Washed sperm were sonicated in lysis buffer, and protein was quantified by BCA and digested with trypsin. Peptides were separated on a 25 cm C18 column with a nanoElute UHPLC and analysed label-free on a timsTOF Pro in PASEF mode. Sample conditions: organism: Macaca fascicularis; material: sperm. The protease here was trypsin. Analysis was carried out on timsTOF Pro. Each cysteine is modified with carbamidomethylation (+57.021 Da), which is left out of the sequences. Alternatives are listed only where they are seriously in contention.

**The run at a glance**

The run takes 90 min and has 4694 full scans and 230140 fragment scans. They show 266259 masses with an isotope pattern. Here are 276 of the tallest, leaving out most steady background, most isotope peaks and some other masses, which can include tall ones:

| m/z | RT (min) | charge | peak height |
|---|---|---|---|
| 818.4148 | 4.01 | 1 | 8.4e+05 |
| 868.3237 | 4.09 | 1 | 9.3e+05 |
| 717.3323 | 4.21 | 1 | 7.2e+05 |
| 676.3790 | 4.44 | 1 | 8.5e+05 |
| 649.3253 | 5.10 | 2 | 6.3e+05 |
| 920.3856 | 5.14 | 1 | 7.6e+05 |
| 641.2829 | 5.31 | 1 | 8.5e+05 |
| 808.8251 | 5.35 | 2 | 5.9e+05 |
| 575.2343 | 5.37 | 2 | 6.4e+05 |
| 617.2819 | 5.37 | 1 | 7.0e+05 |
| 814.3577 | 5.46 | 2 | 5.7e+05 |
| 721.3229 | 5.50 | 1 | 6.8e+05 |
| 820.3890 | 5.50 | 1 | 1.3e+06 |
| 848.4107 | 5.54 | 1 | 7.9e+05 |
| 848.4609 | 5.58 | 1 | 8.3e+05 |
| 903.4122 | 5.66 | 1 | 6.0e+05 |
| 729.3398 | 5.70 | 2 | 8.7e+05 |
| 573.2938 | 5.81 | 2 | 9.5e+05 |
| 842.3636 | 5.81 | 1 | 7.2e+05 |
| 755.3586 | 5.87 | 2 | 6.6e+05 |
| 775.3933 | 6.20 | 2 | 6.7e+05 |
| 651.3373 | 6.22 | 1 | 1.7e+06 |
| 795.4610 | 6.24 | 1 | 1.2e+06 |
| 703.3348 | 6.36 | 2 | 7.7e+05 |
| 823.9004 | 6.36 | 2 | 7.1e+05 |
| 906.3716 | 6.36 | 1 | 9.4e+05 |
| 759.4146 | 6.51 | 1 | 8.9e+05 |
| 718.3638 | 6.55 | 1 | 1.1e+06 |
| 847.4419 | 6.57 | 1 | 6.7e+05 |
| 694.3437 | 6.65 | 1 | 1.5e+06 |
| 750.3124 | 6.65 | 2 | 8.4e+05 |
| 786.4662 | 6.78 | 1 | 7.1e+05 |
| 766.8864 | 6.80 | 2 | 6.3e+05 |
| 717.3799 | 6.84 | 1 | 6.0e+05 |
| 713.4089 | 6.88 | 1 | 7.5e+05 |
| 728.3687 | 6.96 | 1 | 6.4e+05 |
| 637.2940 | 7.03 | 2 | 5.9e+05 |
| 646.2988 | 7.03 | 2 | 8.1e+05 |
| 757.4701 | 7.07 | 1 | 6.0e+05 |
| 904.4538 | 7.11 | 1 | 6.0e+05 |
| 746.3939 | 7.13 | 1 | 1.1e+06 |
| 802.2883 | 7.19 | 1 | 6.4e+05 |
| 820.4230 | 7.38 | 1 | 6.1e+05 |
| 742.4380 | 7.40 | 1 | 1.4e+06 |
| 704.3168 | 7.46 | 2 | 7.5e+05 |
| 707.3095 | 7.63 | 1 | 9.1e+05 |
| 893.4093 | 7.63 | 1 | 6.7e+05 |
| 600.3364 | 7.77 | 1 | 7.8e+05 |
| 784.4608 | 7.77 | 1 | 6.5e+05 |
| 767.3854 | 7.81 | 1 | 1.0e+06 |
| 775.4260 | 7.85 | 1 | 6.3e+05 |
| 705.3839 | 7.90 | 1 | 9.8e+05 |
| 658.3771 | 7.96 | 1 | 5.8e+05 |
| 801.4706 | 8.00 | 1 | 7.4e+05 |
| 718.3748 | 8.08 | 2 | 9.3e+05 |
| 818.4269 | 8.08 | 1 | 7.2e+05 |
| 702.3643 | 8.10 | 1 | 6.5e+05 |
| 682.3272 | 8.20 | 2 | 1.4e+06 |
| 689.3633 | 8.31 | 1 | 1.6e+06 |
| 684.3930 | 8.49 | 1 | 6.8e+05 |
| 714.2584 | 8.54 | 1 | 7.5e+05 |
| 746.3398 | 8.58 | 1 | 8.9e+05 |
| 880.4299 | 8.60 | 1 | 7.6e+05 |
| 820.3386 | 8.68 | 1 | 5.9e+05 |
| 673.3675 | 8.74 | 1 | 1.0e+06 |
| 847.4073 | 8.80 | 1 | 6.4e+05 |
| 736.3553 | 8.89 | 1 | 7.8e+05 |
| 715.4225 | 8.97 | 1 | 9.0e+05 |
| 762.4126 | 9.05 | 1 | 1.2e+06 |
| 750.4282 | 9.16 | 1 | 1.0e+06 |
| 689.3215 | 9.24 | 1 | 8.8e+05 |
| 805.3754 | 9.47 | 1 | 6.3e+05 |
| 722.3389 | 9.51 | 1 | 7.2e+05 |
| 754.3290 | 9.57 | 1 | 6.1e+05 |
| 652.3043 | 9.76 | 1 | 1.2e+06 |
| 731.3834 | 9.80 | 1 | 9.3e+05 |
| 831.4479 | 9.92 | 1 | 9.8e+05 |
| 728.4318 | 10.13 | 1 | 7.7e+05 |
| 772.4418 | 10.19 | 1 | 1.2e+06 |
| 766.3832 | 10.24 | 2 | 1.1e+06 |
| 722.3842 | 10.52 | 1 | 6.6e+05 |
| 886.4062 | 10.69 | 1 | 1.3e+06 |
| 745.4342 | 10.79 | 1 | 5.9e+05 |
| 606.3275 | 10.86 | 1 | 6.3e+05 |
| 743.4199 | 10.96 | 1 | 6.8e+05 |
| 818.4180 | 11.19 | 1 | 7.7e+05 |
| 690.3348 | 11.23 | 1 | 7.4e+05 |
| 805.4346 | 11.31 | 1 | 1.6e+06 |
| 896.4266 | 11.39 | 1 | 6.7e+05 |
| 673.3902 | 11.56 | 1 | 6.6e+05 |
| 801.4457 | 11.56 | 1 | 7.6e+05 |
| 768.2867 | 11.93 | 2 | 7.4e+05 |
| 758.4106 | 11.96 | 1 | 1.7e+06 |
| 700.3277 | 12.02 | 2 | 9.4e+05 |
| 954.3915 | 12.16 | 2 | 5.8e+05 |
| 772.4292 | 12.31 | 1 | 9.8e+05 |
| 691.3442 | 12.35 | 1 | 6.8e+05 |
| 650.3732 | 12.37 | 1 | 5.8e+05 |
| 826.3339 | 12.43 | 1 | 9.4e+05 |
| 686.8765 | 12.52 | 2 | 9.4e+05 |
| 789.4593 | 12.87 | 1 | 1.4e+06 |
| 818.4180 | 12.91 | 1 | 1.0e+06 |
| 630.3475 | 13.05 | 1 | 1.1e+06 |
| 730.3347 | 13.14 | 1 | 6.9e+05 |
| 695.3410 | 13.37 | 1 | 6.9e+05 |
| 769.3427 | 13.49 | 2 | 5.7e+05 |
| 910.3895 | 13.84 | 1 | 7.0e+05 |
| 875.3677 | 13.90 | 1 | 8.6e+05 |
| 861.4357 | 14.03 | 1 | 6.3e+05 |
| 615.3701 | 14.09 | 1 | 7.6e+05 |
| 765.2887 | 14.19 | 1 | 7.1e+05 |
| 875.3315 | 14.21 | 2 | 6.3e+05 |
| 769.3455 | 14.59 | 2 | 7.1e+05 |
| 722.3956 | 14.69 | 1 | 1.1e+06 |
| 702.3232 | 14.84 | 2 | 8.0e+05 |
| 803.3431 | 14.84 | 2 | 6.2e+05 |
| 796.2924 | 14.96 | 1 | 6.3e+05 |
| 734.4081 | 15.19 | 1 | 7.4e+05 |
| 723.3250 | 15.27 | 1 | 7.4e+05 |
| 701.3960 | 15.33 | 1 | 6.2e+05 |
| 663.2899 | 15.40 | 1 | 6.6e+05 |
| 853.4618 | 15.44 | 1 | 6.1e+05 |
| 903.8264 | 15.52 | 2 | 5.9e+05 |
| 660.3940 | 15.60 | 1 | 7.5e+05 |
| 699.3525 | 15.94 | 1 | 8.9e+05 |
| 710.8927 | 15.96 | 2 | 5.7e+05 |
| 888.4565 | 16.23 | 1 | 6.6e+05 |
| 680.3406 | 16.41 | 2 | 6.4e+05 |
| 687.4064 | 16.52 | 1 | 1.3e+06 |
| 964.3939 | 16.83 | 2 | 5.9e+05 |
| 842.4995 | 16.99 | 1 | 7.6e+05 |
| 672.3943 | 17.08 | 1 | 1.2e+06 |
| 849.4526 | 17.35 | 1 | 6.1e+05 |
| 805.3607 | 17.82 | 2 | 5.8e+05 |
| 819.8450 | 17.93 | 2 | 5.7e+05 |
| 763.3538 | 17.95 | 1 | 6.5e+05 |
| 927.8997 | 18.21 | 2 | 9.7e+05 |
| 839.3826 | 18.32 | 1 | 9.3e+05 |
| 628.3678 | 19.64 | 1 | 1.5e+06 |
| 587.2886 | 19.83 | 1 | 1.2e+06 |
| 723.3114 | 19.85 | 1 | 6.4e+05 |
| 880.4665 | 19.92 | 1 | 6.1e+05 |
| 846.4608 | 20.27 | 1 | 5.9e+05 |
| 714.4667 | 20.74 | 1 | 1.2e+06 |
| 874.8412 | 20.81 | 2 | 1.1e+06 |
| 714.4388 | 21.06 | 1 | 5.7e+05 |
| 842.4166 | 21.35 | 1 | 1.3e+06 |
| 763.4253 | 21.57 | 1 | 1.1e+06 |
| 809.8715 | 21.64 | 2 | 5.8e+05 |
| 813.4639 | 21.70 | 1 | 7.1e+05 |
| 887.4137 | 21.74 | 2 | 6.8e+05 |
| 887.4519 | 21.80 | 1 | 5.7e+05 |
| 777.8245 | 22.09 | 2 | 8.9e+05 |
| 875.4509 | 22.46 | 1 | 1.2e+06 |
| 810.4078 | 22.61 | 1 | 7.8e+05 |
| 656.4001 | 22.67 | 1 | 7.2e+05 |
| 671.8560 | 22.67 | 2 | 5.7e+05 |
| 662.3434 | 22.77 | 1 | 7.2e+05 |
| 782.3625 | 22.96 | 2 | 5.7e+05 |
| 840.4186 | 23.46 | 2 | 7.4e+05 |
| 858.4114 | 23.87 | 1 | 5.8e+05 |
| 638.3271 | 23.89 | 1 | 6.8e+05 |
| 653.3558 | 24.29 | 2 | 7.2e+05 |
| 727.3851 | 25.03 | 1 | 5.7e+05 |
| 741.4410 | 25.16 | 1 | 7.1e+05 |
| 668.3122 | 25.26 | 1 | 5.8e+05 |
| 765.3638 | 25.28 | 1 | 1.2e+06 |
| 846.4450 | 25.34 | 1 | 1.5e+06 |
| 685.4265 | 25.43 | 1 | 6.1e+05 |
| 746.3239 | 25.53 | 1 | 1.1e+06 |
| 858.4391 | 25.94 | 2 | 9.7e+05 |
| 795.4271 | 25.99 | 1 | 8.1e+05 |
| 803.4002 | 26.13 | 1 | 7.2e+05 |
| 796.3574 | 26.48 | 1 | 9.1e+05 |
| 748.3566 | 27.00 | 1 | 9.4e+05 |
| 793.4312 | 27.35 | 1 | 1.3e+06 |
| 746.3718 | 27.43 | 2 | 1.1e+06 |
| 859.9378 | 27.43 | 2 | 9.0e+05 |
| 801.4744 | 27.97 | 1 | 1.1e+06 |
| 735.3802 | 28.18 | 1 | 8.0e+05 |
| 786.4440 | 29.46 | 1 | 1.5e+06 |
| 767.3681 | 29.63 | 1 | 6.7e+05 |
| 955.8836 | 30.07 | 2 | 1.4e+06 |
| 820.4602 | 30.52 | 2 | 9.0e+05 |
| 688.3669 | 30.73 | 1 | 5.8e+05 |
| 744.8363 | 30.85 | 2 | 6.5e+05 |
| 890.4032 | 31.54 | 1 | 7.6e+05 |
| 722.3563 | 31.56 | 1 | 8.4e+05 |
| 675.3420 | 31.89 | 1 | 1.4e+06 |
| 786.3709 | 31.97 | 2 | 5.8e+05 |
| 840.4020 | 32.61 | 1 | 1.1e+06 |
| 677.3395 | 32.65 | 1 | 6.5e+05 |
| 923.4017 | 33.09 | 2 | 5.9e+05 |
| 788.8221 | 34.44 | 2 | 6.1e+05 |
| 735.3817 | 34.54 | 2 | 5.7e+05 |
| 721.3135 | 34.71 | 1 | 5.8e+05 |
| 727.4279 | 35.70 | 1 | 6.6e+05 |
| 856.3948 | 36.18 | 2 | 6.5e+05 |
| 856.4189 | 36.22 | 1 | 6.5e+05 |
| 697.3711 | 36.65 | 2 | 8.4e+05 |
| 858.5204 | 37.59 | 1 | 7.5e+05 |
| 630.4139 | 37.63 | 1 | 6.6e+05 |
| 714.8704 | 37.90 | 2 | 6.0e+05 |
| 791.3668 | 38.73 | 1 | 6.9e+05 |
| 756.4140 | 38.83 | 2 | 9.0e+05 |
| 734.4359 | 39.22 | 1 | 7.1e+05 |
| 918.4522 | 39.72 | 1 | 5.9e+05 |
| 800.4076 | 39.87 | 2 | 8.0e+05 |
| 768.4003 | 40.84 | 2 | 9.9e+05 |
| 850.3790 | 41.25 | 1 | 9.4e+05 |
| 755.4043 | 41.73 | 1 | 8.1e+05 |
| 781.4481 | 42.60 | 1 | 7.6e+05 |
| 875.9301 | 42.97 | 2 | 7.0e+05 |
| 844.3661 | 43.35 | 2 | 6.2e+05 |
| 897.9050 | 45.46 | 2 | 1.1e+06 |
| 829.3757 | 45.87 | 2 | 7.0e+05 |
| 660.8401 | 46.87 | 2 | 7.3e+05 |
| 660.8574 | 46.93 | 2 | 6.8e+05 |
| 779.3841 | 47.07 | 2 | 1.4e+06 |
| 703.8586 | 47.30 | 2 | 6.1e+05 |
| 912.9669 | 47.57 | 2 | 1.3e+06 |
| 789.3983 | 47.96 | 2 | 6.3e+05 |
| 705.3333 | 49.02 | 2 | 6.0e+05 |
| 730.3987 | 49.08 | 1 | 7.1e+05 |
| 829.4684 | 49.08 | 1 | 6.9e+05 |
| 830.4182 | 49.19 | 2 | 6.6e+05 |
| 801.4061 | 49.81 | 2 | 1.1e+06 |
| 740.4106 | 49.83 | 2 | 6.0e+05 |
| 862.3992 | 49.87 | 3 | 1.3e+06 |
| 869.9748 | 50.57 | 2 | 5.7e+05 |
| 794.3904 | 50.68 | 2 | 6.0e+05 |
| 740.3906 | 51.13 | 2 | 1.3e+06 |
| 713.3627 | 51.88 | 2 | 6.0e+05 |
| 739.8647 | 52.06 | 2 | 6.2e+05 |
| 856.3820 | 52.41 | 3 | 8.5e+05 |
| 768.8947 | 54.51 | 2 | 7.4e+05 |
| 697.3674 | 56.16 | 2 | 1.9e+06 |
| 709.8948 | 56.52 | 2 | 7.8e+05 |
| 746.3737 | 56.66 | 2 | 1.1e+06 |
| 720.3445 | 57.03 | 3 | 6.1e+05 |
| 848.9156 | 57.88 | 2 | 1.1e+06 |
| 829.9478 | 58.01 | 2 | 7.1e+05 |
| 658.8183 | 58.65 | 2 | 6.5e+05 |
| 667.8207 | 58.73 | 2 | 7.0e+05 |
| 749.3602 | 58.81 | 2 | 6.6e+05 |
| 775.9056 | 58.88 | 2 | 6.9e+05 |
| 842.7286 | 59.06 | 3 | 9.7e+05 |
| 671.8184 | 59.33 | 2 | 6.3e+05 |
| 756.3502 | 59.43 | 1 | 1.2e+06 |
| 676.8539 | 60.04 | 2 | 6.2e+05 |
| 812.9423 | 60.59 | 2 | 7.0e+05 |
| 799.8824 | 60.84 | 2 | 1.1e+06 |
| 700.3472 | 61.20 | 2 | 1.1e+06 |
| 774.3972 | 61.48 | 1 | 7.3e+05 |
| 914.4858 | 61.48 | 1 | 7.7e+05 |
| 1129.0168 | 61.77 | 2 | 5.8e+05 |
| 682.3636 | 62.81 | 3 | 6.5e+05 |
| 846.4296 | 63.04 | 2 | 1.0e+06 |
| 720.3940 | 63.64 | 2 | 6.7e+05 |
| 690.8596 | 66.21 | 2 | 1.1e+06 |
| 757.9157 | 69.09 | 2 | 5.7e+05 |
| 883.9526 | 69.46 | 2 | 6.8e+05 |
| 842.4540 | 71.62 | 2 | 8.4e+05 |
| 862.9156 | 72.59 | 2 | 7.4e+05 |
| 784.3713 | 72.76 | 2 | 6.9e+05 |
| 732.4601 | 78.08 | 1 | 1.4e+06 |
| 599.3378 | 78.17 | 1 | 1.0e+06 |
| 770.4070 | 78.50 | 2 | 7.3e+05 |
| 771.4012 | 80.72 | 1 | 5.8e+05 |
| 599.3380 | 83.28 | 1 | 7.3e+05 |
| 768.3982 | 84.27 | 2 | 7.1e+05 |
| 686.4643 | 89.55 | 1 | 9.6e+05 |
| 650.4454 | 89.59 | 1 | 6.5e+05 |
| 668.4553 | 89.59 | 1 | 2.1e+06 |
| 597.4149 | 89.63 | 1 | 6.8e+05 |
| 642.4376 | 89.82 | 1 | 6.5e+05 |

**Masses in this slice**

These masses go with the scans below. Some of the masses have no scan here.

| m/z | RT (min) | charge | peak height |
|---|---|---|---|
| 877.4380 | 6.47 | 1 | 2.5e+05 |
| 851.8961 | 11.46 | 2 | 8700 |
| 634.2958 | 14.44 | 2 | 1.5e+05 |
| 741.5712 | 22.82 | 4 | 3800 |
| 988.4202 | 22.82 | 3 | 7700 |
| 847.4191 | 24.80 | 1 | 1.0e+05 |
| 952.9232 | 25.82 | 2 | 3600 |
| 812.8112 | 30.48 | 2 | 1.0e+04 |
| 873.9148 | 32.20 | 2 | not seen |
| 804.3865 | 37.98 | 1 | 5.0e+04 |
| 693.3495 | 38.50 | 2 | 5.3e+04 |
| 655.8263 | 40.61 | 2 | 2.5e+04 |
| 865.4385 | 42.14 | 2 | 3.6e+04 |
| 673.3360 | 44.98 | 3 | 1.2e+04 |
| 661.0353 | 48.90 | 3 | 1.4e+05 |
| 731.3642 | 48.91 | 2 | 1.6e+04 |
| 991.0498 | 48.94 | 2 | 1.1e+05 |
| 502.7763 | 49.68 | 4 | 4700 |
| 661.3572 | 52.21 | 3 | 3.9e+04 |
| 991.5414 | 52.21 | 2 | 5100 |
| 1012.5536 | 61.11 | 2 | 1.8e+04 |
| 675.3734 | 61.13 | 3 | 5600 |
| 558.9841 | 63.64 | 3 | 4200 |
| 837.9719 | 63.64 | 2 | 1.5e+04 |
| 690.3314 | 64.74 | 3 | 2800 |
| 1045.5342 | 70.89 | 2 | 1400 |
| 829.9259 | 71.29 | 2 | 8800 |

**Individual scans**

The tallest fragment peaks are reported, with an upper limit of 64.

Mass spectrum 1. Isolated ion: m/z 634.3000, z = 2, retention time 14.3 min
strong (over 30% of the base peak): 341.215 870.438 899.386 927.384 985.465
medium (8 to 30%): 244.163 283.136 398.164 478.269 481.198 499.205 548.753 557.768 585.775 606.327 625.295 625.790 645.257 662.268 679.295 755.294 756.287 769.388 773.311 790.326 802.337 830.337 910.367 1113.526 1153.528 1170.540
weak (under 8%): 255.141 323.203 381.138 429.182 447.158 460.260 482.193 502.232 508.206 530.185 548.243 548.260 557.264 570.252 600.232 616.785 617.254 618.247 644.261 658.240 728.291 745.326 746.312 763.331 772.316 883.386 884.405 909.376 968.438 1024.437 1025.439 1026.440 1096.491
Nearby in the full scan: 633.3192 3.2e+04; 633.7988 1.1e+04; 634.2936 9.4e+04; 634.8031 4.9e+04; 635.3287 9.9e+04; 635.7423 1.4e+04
Ions assigned: 244.163 y2 +PK | 341.215 y3 +P | 830.337 b8 | 927.384 b9 +P | 1024.437 b10 +P | 323.203 y3-H2O | 557.264 y11-NH3(2+) | 909.376 b9-H2O | 802.337 a8 | 899.386 a9 | 625.295 parent-H2O(2+) | 625.790 parent-NH3(2+) | 557.768 y11-NH3(2+) M+1 | 1025.439 b10 M+1 | 1026.440 b10 M+2
Possible identities:
* HWSSSSASPPPK	90%

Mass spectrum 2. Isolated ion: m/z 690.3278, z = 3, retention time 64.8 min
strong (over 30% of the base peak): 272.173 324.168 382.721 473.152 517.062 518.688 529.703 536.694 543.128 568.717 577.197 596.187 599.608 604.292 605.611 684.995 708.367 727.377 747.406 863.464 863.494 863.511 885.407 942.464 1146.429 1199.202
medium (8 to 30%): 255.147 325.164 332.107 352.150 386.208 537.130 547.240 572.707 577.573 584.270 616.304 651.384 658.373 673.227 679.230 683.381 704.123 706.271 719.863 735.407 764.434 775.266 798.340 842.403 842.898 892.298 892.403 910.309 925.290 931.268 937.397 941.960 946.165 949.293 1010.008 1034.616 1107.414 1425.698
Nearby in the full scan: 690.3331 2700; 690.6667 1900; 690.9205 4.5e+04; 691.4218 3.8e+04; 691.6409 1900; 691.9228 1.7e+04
Ions assigned: 764.434 y6 | 382.721 y6(2+) | 863.511 y7 +V | 719.863 y12(2+) | 885.407 y15(2+) +SDE | 941.960 y16(2+) +L | 1107.414 b9 | 747.406 y6-NH3 | 272.173 a2 | 942.464 y16(2+) M+1
Possible identities:
* WLSDECMNAVVNFLSRK	90%

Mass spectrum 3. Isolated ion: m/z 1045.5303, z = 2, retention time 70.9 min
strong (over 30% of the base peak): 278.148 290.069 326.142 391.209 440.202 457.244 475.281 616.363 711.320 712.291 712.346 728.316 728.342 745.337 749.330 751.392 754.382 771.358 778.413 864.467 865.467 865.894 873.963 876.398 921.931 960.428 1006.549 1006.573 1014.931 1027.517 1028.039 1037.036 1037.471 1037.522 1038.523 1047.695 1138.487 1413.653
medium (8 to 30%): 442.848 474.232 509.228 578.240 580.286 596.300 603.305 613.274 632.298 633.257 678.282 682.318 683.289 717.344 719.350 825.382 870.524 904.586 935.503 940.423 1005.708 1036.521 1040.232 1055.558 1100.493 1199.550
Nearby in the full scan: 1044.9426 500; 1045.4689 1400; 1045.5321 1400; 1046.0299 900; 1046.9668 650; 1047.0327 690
Ions assigned: 475.281 y4 | 751.392 y6 +FE | 864.467 y7 +I | 935.503 y8 +A | 1006.549 y9 +A | 873.963 y16(2+) | 457.244 b4 | 745.337 b7 +SSN | 865.467 y16-NH3(2+) | 326.142 b3-H2O | 440.202 b4-NH3 | 728.316 b7-NH3 | 825.382 b8-NH3 | 717.344 a7 | 1036.521 parent-H2O(2+) | 1037.036 parent-NH3(2+)
Possible identities:
* QSQISSNPELAAIFESIQK	90%

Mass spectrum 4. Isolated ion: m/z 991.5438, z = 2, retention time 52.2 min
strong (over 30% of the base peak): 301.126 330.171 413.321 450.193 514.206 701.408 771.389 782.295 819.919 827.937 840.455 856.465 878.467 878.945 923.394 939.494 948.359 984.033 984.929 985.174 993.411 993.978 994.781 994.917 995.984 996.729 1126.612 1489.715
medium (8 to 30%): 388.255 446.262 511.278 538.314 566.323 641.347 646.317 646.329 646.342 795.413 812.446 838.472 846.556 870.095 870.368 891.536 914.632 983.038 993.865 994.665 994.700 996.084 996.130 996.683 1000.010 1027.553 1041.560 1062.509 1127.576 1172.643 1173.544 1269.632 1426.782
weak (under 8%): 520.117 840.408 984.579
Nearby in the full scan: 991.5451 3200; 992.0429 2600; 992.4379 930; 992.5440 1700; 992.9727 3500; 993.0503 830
Ions assigned: 388.255 y3 +LQK | 646.342 y5 +EE | 856.465 y7 +PI | 984.579 y8 +K | 1426.782 y11 +QQW | 771.389 y12(2+) +N(+0.98) | 827.937 y13(2+) +I | 878.467 y14(2+) +T | 812.446 b7 | 1126.612 b9 +WK | 838.472 y7-H2O | 641.347 y10-NH3(2+) | 538.314 b5-H2O | 795.413 b7-NH3 | 983.038 parent-NH3(2+)
Possible identities:
* LITIN(+0.98)QQWKPIEELQK	80%
* LITINQQ(+0.98)WKPIEELQK	10%
* LITINQ(+0.98)QWKPIEELQK	5%

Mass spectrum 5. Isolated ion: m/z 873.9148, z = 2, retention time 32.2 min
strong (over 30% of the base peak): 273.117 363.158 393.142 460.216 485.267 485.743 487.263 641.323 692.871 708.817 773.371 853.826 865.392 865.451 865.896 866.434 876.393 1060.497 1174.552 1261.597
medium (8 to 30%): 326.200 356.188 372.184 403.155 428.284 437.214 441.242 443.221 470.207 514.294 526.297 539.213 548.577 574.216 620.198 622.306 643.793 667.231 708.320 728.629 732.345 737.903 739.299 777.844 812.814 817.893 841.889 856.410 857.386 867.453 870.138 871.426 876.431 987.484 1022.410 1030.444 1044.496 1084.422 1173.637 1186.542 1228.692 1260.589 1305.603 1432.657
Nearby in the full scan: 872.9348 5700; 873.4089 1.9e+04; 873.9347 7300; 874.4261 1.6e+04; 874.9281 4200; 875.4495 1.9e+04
Ions assigned: 526.297 y4 | 641.323 y5 +D | 987.484 y8 +QAF | 1432.657 y12 | 773.371 y13(2+) +I | 443.221 b4 | 643.793 y11-H2O(2+) | 708.320 y12-NH3(2+) | 865.392 parent-NH3(2+) | 708.817 y12-NH3(2+) M+1
Possible identities:
* NSIQESTQAFDEHLK	55%
* M(+15.99)RATGAGVGWGGGGNRAR	5%
* something unlisted	40%

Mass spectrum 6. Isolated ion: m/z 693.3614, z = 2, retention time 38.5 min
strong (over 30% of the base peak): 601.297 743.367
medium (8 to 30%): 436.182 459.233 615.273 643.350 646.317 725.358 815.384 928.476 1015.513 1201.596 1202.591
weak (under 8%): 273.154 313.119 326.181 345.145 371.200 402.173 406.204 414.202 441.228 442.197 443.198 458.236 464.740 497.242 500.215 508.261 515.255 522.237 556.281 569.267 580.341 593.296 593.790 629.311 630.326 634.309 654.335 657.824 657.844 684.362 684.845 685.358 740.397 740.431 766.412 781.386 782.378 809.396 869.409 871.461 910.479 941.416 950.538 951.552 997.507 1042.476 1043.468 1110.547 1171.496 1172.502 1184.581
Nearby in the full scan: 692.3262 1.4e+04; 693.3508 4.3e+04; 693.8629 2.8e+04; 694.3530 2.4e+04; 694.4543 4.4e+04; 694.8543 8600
Ions assigned: 436.182 y3 +CEK | 646.317 y5 +PI | 743.367 y6 +P | 871.461 y7 +K | 928.476 y8 +G | 1015.513 y9 +S | 508.261 y9(2+) | 1201.596 y10 +W | 601.297 y10(2+) | 657.844 y11(2+) +I | 371.200 b3 +AIW | 458.236 b4 +S | 515.255 b5 +G | 643.350 b6 +K | 740.397 b7 +P | 950.538 b9 +PI | 725.358 y6-H2O | 910.479 y8-H2O | 997.507 y9-H2O | 497.242 b5-H2O | 684.845 parent-NH3(2+) | 273.154 int(SGK) | 459.233 int(WSGK) | 500.215 int(PICE) | 1202.591 y10 M+1
Possible identities:
* AIWSGKPPICEK	50%
* AIWSGKPPLCEK	50%

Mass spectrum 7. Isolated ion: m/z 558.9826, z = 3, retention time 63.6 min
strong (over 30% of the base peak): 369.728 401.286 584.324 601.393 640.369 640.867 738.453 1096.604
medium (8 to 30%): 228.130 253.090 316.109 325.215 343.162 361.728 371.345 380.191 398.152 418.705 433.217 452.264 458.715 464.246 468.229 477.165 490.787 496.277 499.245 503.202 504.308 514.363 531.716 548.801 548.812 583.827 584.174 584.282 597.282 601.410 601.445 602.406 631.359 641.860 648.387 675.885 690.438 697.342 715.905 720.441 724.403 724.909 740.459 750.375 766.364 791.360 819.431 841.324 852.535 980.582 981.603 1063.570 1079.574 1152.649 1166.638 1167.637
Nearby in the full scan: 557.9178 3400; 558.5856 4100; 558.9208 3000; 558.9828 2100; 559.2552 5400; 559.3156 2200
Ions assigned: 401.286 y3 +LIR | 514.363 y4 +L | 601.410 y5 +S | 738.453 y6 +H | 369.728 y6(2+) | 980.582 y8 +EL | 490.787 y8(2+) | 1166.638 y10 +AD | 583.827 y10(2+) | 640.369 y11(2+) +L | 675.885 y12(2+) +A | 724.403 y13(2+) +P | 228.130 b2 +LN | 720.441 y6-H2O | 631.359 y11-H2O(2+) | 715.905 y13-NH3(2+) | 316.109 int(ADE) | 380.191 int(ELH) | 597.282 int(PALADE) | 640.867 y11(2+) M+1 | 724.909 y13(2+) M+1 | 1167.637 y10 M+1
Possible identities:
* LNPALADELHSLLIR	99%

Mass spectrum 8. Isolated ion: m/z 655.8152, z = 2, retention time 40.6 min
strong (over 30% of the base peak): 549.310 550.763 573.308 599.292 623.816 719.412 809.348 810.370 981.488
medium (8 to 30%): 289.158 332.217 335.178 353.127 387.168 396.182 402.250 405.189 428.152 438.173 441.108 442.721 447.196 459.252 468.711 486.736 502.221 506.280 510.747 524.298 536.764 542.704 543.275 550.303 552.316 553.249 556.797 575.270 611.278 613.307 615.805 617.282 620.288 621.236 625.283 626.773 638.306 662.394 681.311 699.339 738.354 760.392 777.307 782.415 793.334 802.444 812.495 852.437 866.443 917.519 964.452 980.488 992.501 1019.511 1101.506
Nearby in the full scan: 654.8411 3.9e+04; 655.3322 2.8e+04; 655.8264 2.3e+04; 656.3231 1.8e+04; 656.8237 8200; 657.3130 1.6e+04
Ions assigned: 289.158 y2 +NR | 402.250 y3 +L | 549.310 y4 +F | 662.394 y5 +I | 719.412 y6 +G | 866.443 y7 +M(+15.99) | 980.488 y8 +N | 802.444 y7-CH4SO | 575.270 y9-NH3(2+) | 428.152 b4-NH3 | 623.816 parent-CH4SO(2+)
Possible identities:
* GSWNM(+15.99)GIFLNR	99%

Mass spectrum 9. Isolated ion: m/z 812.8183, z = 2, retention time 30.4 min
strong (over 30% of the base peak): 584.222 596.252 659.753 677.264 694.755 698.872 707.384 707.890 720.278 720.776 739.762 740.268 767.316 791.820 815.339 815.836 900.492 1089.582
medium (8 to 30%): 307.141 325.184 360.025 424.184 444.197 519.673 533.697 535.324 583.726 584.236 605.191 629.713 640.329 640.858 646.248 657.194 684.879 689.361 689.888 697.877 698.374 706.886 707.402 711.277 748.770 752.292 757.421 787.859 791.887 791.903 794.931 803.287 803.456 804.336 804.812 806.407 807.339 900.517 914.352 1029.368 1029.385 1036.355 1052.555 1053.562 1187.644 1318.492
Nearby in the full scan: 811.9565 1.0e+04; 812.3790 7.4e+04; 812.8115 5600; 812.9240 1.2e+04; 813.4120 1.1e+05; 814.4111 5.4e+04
Ions assigned: 307.141 y2 +CK | 444.197 y3 +H | 914.352 y6 +YCF | 1029.385 y7 +D | 583.726 y8(2+) +H | 720.278 y10(2+) +SW | 596.252 b5 | 711.277 b6 +D | 1318.492 b10 | 659.753 b10(2+) | 739.762 b11(2+) +C | 720.776 y10(2+) M+1 | 740.268 b11(2+) M+1
Possible identities:
* GQSWHDYCFHCK	99%

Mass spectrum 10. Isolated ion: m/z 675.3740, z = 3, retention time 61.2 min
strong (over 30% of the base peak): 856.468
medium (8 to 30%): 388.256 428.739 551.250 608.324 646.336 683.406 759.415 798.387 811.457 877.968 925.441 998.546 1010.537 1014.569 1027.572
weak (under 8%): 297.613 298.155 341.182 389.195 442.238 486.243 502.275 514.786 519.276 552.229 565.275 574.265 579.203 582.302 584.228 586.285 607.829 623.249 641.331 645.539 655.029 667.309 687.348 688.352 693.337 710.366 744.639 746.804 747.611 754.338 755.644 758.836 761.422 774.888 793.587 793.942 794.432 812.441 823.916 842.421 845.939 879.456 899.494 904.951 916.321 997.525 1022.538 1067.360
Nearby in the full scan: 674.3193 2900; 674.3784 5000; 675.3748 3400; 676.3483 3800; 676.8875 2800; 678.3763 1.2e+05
Ions assigned: 388.256 y3 +LQK | 646.336 y5 +EE | 759.415 y6 +I | 856.468 y7 +P | 428.739 y7(2+) | 1027.572 y8 +K(+43.01) | 899.494 y14(2+) | 683.406 b6 | 811.457 b7 +Q | 997.525 b8 +W | 1010.537 y8-NH3 | 794.432 b7-NH3 | 486.243 int(QWK(+43.01)) | 710.366 int(PIEELQ)
Possible identities:
* LITINQQWK(+43.01)PIEELQK	90%

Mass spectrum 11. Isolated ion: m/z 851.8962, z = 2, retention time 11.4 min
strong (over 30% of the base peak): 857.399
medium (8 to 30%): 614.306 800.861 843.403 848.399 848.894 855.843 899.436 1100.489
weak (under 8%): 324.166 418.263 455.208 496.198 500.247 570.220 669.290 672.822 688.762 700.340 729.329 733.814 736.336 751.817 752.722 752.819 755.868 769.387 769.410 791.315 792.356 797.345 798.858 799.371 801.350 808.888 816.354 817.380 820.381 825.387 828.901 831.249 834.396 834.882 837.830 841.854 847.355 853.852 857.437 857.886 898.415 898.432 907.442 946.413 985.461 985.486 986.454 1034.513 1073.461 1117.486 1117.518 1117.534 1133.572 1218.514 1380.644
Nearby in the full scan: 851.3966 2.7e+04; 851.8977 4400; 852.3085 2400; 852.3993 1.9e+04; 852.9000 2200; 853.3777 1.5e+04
Ions assigned: 418.263 y4 | 1034.513 y10 | 1133.572 y11 +V | 324.166 b3 +SHV | 455.208 b4 +M | 570.220 b5 +D | 669.290 b6 +V | 797.345 b7 +Q | 799.371 y15-H2O(2+) | 843.403 parent-NH3(2+)
Possible identities:
* SHVMDVQGSTQDSAIK	90%

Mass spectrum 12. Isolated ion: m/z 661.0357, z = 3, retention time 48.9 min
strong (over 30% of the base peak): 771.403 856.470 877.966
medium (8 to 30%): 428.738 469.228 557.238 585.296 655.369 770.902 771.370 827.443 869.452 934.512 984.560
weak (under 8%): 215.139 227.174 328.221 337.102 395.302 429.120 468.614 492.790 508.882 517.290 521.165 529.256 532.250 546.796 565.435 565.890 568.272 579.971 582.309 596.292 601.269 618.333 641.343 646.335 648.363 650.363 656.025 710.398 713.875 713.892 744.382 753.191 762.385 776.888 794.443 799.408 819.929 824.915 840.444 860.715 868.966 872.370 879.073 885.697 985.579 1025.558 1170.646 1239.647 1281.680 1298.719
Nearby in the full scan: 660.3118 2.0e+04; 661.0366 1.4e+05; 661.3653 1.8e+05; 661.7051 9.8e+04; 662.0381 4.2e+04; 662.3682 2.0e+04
Relative to scan 10, this peptide measures about 43.01 Da lighter. Shared peaks include scan 10's y5, y7 and y7(2+). Shifted by that mass, divided by the ion's charge: scan 10's y8 to 984.560, y14(2+) to 877.966.
Ions assigned: 517.290 y4 | 646.335 y5 +E | 856.470 y7 +PI | 428.738 y7(2+) | 984.560 y8 +K | 492.790 y8(2+) | 1170.646 y9 +W | 1298.719 y10 +Q | 713.892 y11(2+) +Q | 770.902 y12(2+) +N | 827.443 y13(2+) +I | 877.966 y14(2+) +T | 934.512 y15(2+) +I | 227.174 b2 +LI | 328.221 b3 +T | 1281.680 y10-NH3 | 641.343 y10-NH3(2+) | 762.385 y12-NH3(2+) | 868.966 y14-H2O(2+) | 869.452 y14-NH3(2+) | 794.443 b7-NH3 | 655.369 parent-NH3(3+) | 215.139 int(IT) | 469.228 int(PIEE) | 582.309 int(PIEEL) | 771.403 y12(2+) M+1
Possible identities:
* LITINQQWKPIEELQK	99%

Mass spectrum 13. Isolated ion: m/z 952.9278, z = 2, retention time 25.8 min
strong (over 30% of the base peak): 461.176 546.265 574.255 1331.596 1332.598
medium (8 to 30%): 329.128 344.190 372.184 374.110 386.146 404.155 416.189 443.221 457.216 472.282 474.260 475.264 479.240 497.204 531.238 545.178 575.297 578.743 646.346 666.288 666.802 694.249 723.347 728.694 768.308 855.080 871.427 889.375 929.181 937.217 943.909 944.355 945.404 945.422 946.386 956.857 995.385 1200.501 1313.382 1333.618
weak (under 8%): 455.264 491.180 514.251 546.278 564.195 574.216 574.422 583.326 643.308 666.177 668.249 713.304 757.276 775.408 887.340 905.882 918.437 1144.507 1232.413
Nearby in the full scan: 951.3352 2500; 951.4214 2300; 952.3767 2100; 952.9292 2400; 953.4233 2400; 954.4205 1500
Ions assigned: 474.260 y4 | 646.346 y6 +AT | 1331.596 y12 | 404.155 b5 | 461.176 b6 +G | 574.255 b7 +I | 329.128 b4-H2O | 386.146 b5-H2O | 546.265 a7 | 943.909 parent-H2O(2+) | 1332.598 y12 M+1
Possible identities:
* MASGGGIPTDDEQATGLER	85%
* something unlisted	15%

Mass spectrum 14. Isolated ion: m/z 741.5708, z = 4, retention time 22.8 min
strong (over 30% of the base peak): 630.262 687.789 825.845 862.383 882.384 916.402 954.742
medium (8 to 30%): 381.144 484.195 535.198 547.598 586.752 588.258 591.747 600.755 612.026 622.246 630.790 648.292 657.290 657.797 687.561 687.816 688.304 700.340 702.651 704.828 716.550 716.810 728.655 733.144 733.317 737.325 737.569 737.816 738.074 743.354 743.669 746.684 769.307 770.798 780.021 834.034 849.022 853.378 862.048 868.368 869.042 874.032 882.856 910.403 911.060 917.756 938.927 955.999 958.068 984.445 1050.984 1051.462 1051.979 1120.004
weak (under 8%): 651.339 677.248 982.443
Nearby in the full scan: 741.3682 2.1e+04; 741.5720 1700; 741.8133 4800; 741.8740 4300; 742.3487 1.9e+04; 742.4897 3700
Ions assigned: 588.258 y5 | 630.262 y10(2+) | 769.307 y12(2+) +YD | 825.845 y13(2+) +L | 882.384 y14(2+) +L | 938.927 y15(2+) +I | 982.443 y16(2+) +S | 1050.984 y17(2+) +H | 746.684 y18(3+) +H | 862.048 y21(3+) +SCV | 916.402 y22(3+) +Y | 954.742 y23(3+) +D | 600.755 b10(2+) | 657.290 b11(2+) +L | 484.195 y4-NH3 | 535.198 b9-H2O(2+) | 591.747 b10-H2O(2+) | 648.292 b11-H2O(2+) | 704.828 b12-H2O(2+) | 737.325 parent-NH3(4+) | 657.797 b11(2+) M+1 | 737.569 parent-NH3(4+) M+1 | 737.816 parent-NH3(4+) M+2 | 738.074 parent-NH3(4+) M+3
Possible identities:
* TDYSCVHHSILLYDCRPEESCHGK	99%

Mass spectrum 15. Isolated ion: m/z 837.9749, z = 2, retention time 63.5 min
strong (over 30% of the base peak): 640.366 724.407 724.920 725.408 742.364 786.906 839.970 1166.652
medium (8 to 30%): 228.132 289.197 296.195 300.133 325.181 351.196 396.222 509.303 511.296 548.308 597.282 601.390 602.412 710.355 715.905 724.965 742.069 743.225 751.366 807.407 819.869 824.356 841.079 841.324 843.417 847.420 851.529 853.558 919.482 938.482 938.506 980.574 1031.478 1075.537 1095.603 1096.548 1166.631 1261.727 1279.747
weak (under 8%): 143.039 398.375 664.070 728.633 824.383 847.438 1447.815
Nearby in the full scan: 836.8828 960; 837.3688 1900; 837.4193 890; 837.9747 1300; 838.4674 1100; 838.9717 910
The same neutral mass as scan 7, in a different charge state and at about the same time. Shared peaks include that scan's b2, y8, y10, y11(2+) and y13(2+).
Ions assigned: 601.390 y5 | 851.529 y7 +LH | 980.574 y8 +E | 1095.603 y9 +D | 548.308 y9(2+) | 1166.652 y10 +A | 1279.747 y11 +L | 640.366 y11(2+) | 1447.815 y13 +PA | 724.407 y13(2+) | 228.132 b2 +LN | 325.181 b3 +P | 396.222 b4 +A | 509.303 b5 +L | 1261.727 y11-H2O | 715.905 y13-NH3(2+) | 919.482 b9-H2O | 597.282 int(PALADE)
Possible identities:
* LNPALADELHSLLIR	99%

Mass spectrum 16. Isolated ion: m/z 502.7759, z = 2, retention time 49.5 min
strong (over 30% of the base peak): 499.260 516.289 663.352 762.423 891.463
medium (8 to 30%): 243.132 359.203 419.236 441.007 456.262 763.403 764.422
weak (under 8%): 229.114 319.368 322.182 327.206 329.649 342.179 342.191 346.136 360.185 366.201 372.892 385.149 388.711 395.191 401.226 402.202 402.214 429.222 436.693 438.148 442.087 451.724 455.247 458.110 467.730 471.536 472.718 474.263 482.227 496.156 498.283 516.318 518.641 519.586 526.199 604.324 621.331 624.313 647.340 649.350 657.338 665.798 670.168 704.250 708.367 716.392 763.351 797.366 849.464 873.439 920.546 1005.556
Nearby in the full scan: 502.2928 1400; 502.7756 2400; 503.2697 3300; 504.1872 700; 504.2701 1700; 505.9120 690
Ions assigned: 322.182 y2 +FR | 419.236 y3 +P | 516.289 y4 +P | 663.352 y5 +F | 762.423 y6 +V | 891.463 y7 +E | 243.132 b2 +IE | 401.226 y3-H2O | 402.214 y3-NH3 | 499.260 y4-NH3 | 229.114 int(EV) | 342.179 int(FPP)
Possible identities:
* IEVFPPFR	99%

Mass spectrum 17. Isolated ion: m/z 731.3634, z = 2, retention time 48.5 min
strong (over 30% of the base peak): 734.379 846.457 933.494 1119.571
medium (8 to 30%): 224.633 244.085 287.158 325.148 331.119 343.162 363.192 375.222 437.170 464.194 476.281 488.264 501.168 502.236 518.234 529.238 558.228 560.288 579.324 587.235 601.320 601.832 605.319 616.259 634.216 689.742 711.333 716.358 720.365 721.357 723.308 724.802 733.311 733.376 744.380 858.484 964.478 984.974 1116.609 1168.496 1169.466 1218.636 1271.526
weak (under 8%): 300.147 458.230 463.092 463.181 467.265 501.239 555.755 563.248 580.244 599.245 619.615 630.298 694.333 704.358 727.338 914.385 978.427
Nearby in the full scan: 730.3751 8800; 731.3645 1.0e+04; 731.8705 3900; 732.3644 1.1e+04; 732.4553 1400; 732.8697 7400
Ions assigned: 363.192 y3 +TSR | 476.281 y4 +I | 605.319 y5 +E | 733.376 y6 +Q | 846.457 y7 +L | 933.494 y8 +S | 1119.571 y9 +W | 560.288 y9(2+) | 1218.636 y10 +V | 343.162 b3 +ENV | 529.238 b4 +W | 616.259 b5 +S | 716.358 y6-NH3 | 601.320 y10-NH3(2+) | 325.148 b3-H2O | 599.245 b5-NH3 | 711.333 b6-H2O | 501.239 a4
Possible identities:
* ENVWSLQEITSR	99%

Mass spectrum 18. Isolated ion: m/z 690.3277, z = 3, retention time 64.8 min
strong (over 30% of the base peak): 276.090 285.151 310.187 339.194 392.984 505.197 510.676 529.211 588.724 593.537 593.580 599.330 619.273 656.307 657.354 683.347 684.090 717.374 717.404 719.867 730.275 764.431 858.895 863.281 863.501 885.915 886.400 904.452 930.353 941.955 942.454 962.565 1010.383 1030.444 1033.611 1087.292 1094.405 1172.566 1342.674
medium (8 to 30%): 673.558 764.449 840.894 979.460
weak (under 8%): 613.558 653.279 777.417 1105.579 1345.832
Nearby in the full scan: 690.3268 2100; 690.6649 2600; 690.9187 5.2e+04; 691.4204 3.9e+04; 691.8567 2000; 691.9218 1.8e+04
The same precursor as scan 2 and at about the same time. Recurring here: that scan's y6, y7, y12(2+) and y16(2+).
Ions assigned: 764.449 y6 | 863.501 y7 +V | 962.565 y8 +V | 1033.611 y9 +A | 719.867 y12(2+) +CMN | 941.955 y16(2+) | 942.454 y16(2+) M+1
Possible identities:
* WLSDECMNAVVNFLSRK	90%

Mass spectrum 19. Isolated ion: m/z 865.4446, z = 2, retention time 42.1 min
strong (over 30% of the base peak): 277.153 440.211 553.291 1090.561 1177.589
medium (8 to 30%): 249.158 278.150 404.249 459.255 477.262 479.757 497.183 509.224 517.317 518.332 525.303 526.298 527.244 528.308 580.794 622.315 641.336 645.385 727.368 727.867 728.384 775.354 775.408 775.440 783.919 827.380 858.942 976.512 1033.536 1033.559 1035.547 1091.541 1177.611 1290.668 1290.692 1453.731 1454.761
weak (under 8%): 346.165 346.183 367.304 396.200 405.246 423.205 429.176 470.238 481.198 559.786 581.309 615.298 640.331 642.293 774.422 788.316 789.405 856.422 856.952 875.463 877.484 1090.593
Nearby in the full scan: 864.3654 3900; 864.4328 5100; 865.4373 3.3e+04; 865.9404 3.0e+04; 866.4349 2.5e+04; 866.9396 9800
Ions assigned: 404.249 y4 | 645.385 y6 +QI | 774.422 y7 +E | 875.463 y8 +T | 976.512 y9 +T | 1033.559 y10 +G | 1090.561 y11 +G | 1177.611 y12 +S | 1290.692 y13 +I | 1453.731 y14 +Y | 727.368 y14(2+) | 783.919 y15(2+) +I | 277.153 b2 +YI | 440.211 b3 +Y | 553.291 b4 +I | 640.331 b5 +S | 479.757 y9-H2O(2+) | 580.794 y12-NH3(2+) | 775.408 y15-NH3(2+) | 622.315 b5-H2O | 249.158 a2 | 525.303 a4 | 856.952 parent-NH3(2+)
Possible identities:
* YIYISGGTTEQISGLK	99%

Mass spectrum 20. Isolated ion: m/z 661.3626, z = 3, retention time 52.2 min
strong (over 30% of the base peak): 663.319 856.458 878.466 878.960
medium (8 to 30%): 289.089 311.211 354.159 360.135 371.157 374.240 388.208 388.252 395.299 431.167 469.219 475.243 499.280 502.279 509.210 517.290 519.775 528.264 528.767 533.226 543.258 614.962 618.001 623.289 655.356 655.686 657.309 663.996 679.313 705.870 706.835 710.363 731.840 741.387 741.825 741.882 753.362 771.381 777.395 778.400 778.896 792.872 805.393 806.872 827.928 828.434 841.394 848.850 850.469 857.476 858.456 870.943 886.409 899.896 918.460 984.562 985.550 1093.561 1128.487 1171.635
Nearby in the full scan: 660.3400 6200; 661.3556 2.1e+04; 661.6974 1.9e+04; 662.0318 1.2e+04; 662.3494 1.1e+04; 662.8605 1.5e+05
Ions assigned: 388.252 y3 +LQK | 517.290 y4 +E | 856.458 y7 +PIE | 984.562 y8 +K | 771.381 y12(2+) | 827.928 y13(2+) +I | 878.466 y14(2+) +T | 499.280 y4-H2O | 655.356 parent-H2O(3+) | 655.686 parent-NH3(3+) | 828.434 y13(2+) M+1 | 878.960 y14(2+) M+1
Possible identities:
* LITIN(+0.98)QQWKPIEELQK	25%
* LITINQ(+0.98)QWKPIEELQK	10%
* LITINQQWKPIEELQ(+0.98)K	10%
* LITINQQ(+0.98)WKPIEELQK	5%
* something unlisted	50%

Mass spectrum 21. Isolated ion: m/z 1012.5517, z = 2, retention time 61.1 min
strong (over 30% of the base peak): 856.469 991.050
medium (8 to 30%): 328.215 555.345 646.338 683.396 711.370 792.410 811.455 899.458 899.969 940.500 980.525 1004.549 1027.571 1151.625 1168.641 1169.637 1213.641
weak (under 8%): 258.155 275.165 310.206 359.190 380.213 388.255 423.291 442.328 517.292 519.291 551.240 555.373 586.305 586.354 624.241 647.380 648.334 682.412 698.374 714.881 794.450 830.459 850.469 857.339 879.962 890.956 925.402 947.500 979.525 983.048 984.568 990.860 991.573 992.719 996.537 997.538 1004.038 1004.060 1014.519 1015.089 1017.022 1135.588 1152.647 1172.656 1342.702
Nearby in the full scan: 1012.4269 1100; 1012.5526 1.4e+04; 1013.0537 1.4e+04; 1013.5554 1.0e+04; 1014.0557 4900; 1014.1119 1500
The same neutral mass as scan 10, at another charge and at about the same time. The peaks in common include scan 10's b6, b7, b8, y3, y5, y7 and y8.
Ions assigned: 275.165 y2 +QK | 388.255 y3 +L | 517.292 y4 +E | 646.338 y5 +E | 856.469 y7 +PI | 1027.571 y8 +K(+43.01) | 1213.641 y9 +W | 792.410 y12(2+) +NQQ | 899.458 y14(2+) +TI | 328.215 b3 +LIT | 555.345 b5 +IN | 683.396 b6 +Q | 811.455 b7 +Q | 997.538 b8 +W | 1168.641 b9 +K(+43.01) | 890.956 y14-NH3(2+) | 947.500 y15-NH3(2+) | 310.206 b3-H2O | 423.291 b4-H2O | 794.450 b7-NH3 | 979.525 b8-H2O | 980.525 b8-NH3 | 1151.625 b9-NH3 | 1004.060 parent-NH3(2+) | 1169.637 b9 M+1
Possible identities:
* LITINQQWK(+43.01)PIEELQK	90%

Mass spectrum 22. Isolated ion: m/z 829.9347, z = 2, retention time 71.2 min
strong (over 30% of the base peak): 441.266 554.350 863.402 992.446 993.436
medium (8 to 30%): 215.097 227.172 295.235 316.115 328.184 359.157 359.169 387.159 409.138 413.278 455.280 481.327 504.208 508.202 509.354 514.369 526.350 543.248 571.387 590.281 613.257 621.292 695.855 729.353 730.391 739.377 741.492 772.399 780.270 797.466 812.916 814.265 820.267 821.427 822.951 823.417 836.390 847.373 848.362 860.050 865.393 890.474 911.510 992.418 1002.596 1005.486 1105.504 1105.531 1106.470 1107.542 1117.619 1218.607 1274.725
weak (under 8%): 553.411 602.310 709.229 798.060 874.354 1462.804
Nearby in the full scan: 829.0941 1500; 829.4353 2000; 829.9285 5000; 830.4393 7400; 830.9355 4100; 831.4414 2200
Ions assigned: 621.292 y5 | 863.402 y7 +NQ | 992.446 y8 +E | 1105.531 y9 +L | 1218.607 y10 +I | 227.172 b2 +IL | 441.266 b4 +VD | 554.350 b5 +I | 359.169 y3-H2O | 821.427 parent-NH3(2+) | 328.184 int(LVD)
Possible identities:
* ILVDILENQLMDSR	90%

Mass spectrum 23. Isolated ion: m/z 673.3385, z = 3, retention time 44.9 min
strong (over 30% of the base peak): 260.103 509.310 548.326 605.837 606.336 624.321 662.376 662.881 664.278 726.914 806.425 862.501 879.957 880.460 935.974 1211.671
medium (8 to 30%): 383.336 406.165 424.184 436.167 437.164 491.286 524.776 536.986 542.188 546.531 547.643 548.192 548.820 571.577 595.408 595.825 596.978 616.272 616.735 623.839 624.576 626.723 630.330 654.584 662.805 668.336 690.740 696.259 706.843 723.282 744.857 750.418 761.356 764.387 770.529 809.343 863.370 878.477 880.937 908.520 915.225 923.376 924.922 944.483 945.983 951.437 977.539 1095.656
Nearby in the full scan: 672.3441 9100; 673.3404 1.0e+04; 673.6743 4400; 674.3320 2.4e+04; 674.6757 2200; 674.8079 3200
Ions assigned: 1095.656 y10 | 548.326 y10(2+) | 605.837 y11(2+) +D | 662.376 y12(2+) +L | 806.425 y14(2+) +CQ | 879.957 y15(2+) +F | 260.103 b2 +MQ | 923.376 b7 | 491.286 y9-NH3(2+) | 606.336 y11(2+) M+1 | 662.881 y12(2+) M+1 | 880.460 y15(2+) M+1
Possible identities:
* MQFCQLDPSRPPLTISK	90%

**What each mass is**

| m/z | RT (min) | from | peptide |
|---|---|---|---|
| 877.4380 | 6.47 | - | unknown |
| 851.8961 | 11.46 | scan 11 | SHVMDVQGSTQDSAIK |
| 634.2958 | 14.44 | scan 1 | HWSSSSASPPPK |
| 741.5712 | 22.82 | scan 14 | TDYSCVHHSILLYDCRPEESCHGK |
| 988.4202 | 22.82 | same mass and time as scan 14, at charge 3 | TDYSCVHHSILLYDCRPEESCHGK |
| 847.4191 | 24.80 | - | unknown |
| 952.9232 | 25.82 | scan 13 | MASGGGIPTDDEQATGLER |
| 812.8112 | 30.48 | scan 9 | GQSWHDYCFHCK |
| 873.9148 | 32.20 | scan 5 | NSIQESTQAFDEHLK (uncertain) |
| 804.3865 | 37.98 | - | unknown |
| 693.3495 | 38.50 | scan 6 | AIWSGKPPICEK (I or L uncertain) |
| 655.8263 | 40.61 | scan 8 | GSWNM(+15.99)GIFLNR |
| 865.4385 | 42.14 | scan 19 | YIYISGGTTEQISGLK |
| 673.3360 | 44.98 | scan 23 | MQFCQLDPSRPPLTISK |
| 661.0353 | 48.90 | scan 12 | LITINQQWKPIEELQK |
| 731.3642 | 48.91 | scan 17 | ENVWSLQEITSR |
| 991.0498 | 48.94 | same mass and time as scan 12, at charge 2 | LITINQQWKPIEELQK |
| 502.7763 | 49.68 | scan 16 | IEVFPPFR |
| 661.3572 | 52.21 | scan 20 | LITIN(+0.98)QQWKPIEELQK (only a guess) |
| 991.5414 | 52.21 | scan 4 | LITIN(+0.98)QQWKPIEELQK (site uncertain) |
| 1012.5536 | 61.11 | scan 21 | LITINQQWK(+43.01)PIEELQK |
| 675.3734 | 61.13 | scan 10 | LITINQQWK(+43.01)PIEELQK |
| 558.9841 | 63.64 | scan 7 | LNPALADELHSLLIR |
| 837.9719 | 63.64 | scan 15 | LNPALADELHSLLIR |
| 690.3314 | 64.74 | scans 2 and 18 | WLSDECMNAVVNFLSRK |
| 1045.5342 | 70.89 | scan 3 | QSQISSNPELAAIFESIQK |
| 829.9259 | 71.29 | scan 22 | ILVDILENQLMDSR |